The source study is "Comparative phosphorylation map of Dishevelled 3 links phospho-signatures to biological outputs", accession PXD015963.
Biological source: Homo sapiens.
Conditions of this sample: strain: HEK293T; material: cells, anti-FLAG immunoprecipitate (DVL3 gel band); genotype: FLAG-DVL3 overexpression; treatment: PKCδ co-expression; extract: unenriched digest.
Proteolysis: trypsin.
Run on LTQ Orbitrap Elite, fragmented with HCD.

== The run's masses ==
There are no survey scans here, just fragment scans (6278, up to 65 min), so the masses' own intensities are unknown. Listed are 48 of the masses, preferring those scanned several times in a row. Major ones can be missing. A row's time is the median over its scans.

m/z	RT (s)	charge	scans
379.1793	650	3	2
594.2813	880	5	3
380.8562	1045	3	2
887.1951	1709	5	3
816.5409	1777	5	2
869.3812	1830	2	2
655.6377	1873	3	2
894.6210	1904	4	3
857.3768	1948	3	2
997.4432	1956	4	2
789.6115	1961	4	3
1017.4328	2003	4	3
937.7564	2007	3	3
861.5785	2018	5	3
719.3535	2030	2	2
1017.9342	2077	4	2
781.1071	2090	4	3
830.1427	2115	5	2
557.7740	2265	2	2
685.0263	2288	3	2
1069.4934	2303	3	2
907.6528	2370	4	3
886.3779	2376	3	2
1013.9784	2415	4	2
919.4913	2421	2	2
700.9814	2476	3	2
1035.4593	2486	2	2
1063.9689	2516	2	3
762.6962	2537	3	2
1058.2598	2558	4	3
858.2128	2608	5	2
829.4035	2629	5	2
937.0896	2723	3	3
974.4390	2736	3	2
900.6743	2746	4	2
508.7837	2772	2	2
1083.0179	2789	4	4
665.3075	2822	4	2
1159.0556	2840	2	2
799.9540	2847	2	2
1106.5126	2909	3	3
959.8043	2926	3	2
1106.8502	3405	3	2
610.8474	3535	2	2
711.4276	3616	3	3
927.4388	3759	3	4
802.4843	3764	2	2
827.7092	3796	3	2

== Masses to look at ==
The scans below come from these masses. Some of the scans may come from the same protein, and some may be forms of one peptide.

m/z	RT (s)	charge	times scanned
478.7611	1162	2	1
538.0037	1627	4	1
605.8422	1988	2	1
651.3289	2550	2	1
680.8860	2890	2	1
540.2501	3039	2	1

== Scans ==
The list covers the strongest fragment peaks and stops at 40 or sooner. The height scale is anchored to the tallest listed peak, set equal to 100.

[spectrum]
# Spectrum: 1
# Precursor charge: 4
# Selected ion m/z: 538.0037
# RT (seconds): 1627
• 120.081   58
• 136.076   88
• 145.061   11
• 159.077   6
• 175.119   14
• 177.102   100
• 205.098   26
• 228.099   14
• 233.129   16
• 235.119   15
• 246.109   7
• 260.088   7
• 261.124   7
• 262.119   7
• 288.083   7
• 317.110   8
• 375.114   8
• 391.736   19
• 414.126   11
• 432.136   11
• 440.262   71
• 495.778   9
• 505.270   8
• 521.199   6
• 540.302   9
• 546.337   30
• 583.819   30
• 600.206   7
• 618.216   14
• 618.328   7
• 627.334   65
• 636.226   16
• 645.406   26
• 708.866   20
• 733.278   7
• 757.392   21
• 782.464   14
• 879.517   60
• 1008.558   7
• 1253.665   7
Match: GFGSGDDPYSSAEPHVSGVKR
Confidence: secure, 99%
Protein: Transcription intermediary factor 1-beta (TRIM28, Q13263)
Fragment assignments:
- 175.119: y(1)
- 546.337: y(5)
- 645.406: y(6)
- 782.464: y(7)
- 391.736: y(7)++
- 879.517: y(8)
- 440.262: y(8)++
- 1008.558: y(9)
- 540.302: y(10)++
- 583.819: y(11)++
- 1253.665: y(12)
- 627.334: y(12)++
- 708.866: y(13)++
- 757.392: y(14)++
- 205.098: b(2)
- 262.119: b(3)
- 521.199: b(6)
- 636.226: b(7)
- 733.278: b(8)
- 495.778: y(9)-H2O++
- 618.328: y(12)-H2O++
- 618.216: b(7)-H2O
- 177.102: a(2)
- 145.061: GS internal
- 159.077: SA internal
- 228.099: SSA-H2O internal
- 233.129: PY-CO internal
- 235.119: PH internal
- 246.109: SSA internal
- 260.088: SGD internal
- 261.124: PY internal
- 288.083: GDD internal
- 317.110: GSGD internal
- 375.114: SGDD internal
- 120.081: Imm-F
- 136.076: Imm-Y

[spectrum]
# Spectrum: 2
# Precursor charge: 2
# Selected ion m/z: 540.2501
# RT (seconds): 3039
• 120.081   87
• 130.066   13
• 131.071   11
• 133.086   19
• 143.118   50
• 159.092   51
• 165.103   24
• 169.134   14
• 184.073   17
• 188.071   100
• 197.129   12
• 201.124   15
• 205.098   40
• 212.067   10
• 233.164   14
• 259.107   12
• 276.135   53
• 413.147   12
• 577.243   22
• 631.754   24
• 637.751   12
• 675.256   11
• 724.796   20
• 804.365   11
Match: FQWDLNAW
Confidence: secure, 98%
Protein: Transcription intermediary factor 1-beta (TRIM28, Q13263)
Fragment assignments:
- 205.098: y(1)
- 276.135: b(2)
- 577.243: b(4)
- 804.365: b(6)
- 259.107: b(2)-NH3
- 120.081: Imm-F
- 159.092: Imm-W

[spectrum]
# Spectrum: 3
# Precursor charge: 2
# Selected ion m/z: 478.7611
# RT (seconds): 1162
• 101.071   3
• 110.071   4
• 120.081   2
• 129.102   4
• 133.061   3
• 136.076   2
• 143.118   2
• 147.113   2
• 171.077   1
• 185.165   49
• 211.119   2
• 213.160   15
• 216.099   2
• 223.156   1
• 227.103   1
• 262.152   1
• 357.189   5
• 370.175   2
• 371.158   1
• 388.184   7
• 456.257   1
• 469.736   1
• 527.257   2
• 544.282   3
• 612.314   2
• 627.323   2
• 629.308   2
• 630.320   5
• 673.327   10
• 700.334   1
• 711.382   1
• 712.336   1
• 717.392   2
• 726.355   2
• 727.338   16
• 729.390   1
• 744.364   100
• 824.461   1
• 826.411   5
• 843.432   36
Match: IVAERPGTN
Confidence: secure, 99%
Protein: Transcription intermediary factor 1-beta (TRIM28, Q13263)
Fragment assignments:
- 133.061: y(1)
- 388.184: y(4)
- 544.282: y(5)
- 673.327: y(6)
- 744.364: y(7)
- 843.432: y(8)
- 213.160: b(2)
- 824.461: b(8)
- 216.099: y(2)-H2O
- 370.175: y(4)-H2O
- 371.158: y(4)-NH3
- 527.257: y(5)-NH3
- 726.355: y(7)-H2O
- 727.338: y(7)-NH3
- 826.411: y(8)-NH3
- 185.165: a(2)
- 357.189: AER internal
- 456.257: VAER internal

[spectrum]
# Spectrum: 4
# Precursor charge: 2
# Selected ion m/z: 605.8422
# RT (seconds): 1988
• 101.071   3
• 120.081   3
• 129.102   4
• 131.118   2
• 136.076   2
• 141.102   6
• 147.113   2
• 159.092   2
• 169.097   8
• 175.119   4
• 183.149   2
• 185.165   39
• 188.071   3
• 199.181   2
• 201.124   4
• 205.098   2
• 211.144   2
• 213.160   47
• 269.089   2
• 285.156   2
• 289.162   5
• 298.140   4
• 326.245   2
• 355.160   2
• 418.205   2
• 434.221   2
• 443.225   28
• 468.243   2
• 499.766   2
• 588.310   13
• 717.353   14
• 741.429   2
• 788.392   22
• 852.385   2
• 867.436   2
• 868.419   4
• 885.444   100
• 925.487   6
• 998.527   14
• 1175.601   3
Match: VIIPAEGIENR
Confidence: secure, 99%
Protein: Dixin (DIXDC1, Q155Q3)
Fragment assignments:
- 175.119: y(1)
- 289.162: y(2)
- 418.205: y(3)
- 588.310: y(5)
- 717.353: y(6)
- 788.392: y(7)
- 885.444: y(8)
- 443.225: y(8)++
- 998.527: y(9)
- 499.766: y(9)++
- 213.160: b(2)
- 326.245: b(3)
- 867.436: y(8)-H2O
- 868.419: y(8)-NH3
- 434.221: y(8)-H2O++
- 185.165: a(2)
- 141.102: PA-CO internal
- 169.097: PA internal
- 183.149: IP-CO internal
- 211.144: IP internal
- 298.140: PAE internal
- 355.160: PAEG internal
- 468.243: PAEGI internal

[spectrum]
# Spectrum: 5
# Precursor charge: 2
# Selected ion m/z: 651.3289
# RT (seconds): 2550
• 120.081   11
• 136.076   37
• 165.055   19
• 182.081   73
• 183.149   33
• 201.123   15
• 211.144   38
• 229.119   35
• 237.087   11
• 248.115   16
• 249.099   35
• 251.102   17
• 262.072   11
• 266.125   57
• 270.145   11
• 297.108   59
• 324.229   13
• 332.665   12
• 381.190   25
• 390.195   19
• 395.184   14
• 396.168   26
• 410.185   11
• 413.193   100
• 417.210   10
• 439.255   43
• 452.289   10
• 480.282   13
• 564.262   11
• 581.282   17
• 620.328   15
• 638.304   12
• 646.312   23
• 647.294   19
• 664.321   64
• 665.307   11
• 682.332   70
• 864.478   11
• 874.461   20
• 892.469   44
Match: QHFPATPLLDY
Confidence: secure, 99%
Protein: ATP-citrate synthase (ACLY, P53396)
Fragment assignments:
- 182.081: y(1)
- 297.108: y(2)
- 620.328: y(5)
- 266.125: b(2)
- 413.193: b(3)
- 581.282: b(5)
- 682.332: b(6)
- 390.195: b(7)++
- 892.469: b(8)
- 248.115: b(2)-H2O
- 249.099: b(2)-NH3
- 395.184: b(3)-H2O
- 396.168: b(3)-NH3
- 564.262: b(5)-NH3
- 664.321: b(6)-H2O
- 665.307: b(6)-NH3
- 332.665: b(6)-H2O++
- 381.190: b(7)-H2O++
- 874.461: b(8)-H2O
- 864.478: a(8)
- 183.149: PL-CO internal
- 201.123: LD-CO internal
- 211.144: PL internal
- 229.119: LD internal
- 270.145: PAT internal
- 324.229: PLL internal
- 417.210: FPAT internal
- 439.255: PLLD internal
- 480.282: PATPL internal
- 120.081: Imm-F
- 136.076: Imm-Y

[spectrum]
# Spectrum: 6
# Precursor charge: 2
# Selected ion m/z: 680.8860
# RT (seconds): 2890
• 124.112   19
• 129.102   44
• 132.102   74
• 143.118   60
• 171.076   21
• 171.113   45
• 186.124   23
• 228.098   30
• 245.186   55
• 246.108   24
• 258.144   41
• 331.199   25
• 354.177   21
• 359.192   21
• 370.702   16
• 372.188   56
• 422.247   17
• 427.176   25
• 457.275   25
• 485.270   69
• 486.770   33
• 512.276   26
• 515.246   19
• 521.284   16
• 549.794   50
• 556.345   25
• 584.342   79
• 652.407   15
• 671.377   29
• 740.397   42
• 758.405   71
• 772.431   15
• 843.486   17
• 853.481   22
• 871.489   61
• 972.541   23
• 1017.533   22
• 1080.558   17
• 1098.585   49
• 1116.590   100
Match: AGKDLVSSLTSGLL
Confidence: secure, 99%
Protein: ATP-citrate synthase (ACLY, P53396)
Fragment assignments:
- 132.102: y(1)
- 245.186: y(2)
- 372.188: b(4)
- 485.270: b(5)
- 584.342: b(6)
- 671.377: b(7)
- 758.405: b(8)
- 871.489: b(9)
- 972.541: b(10)
- 486.770: b(10)++
- 1116.590: b(12)
- 354.177: b(4)-H2O
- 740.397: b(8)-H2O
- 370.702: b(8)-H2O++
- 853.481: b(9)-H2O
- 521.284: b(11)-H2O++
- 1098.585: b(12)-H2O
- 549.794: b(12)-H2O++
- 457.275: a(5)
- 556.345: a(6)
- 143.118: GL-CO internal
- 171.113: GL internal
- 186.124: GK internal
- 228.098: TSG-H2O internal
- 246.108: TSG internal
- 258.144: SGL internal
- 359.192: LTSG internal

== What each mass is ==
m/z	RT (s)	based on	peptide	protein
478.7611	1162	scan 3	IVAERPGTN	TRIM28
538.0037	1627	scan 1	GFGSGDDPYSSAEPHVSGVKR	TRIM28
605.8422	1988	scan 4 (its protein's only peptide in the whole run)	VIIPAEGIENR	DIXDC1 (rests on one peptide)
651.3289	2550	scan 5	QHFPATPLLDY	ACLY
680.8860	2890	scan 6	AGKDLVSSLTSGLL	ACLY
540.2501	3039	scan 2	FQWDLNAW	TRIM28

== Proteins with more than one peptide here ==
- Scans 1, 2 and 3: 3 peptides of Transcription intermediary factor 1-beta (TRIM28, Q13263). These scans cover residues 391-398, 408-416 and 450-470 of its 835 residues.
- Scans 5 and 6: 2 peptides of ATP-citrate synthase (ACLY, P53396). These scans cover residues 916-929 and 996-1006 of its 1101 residues.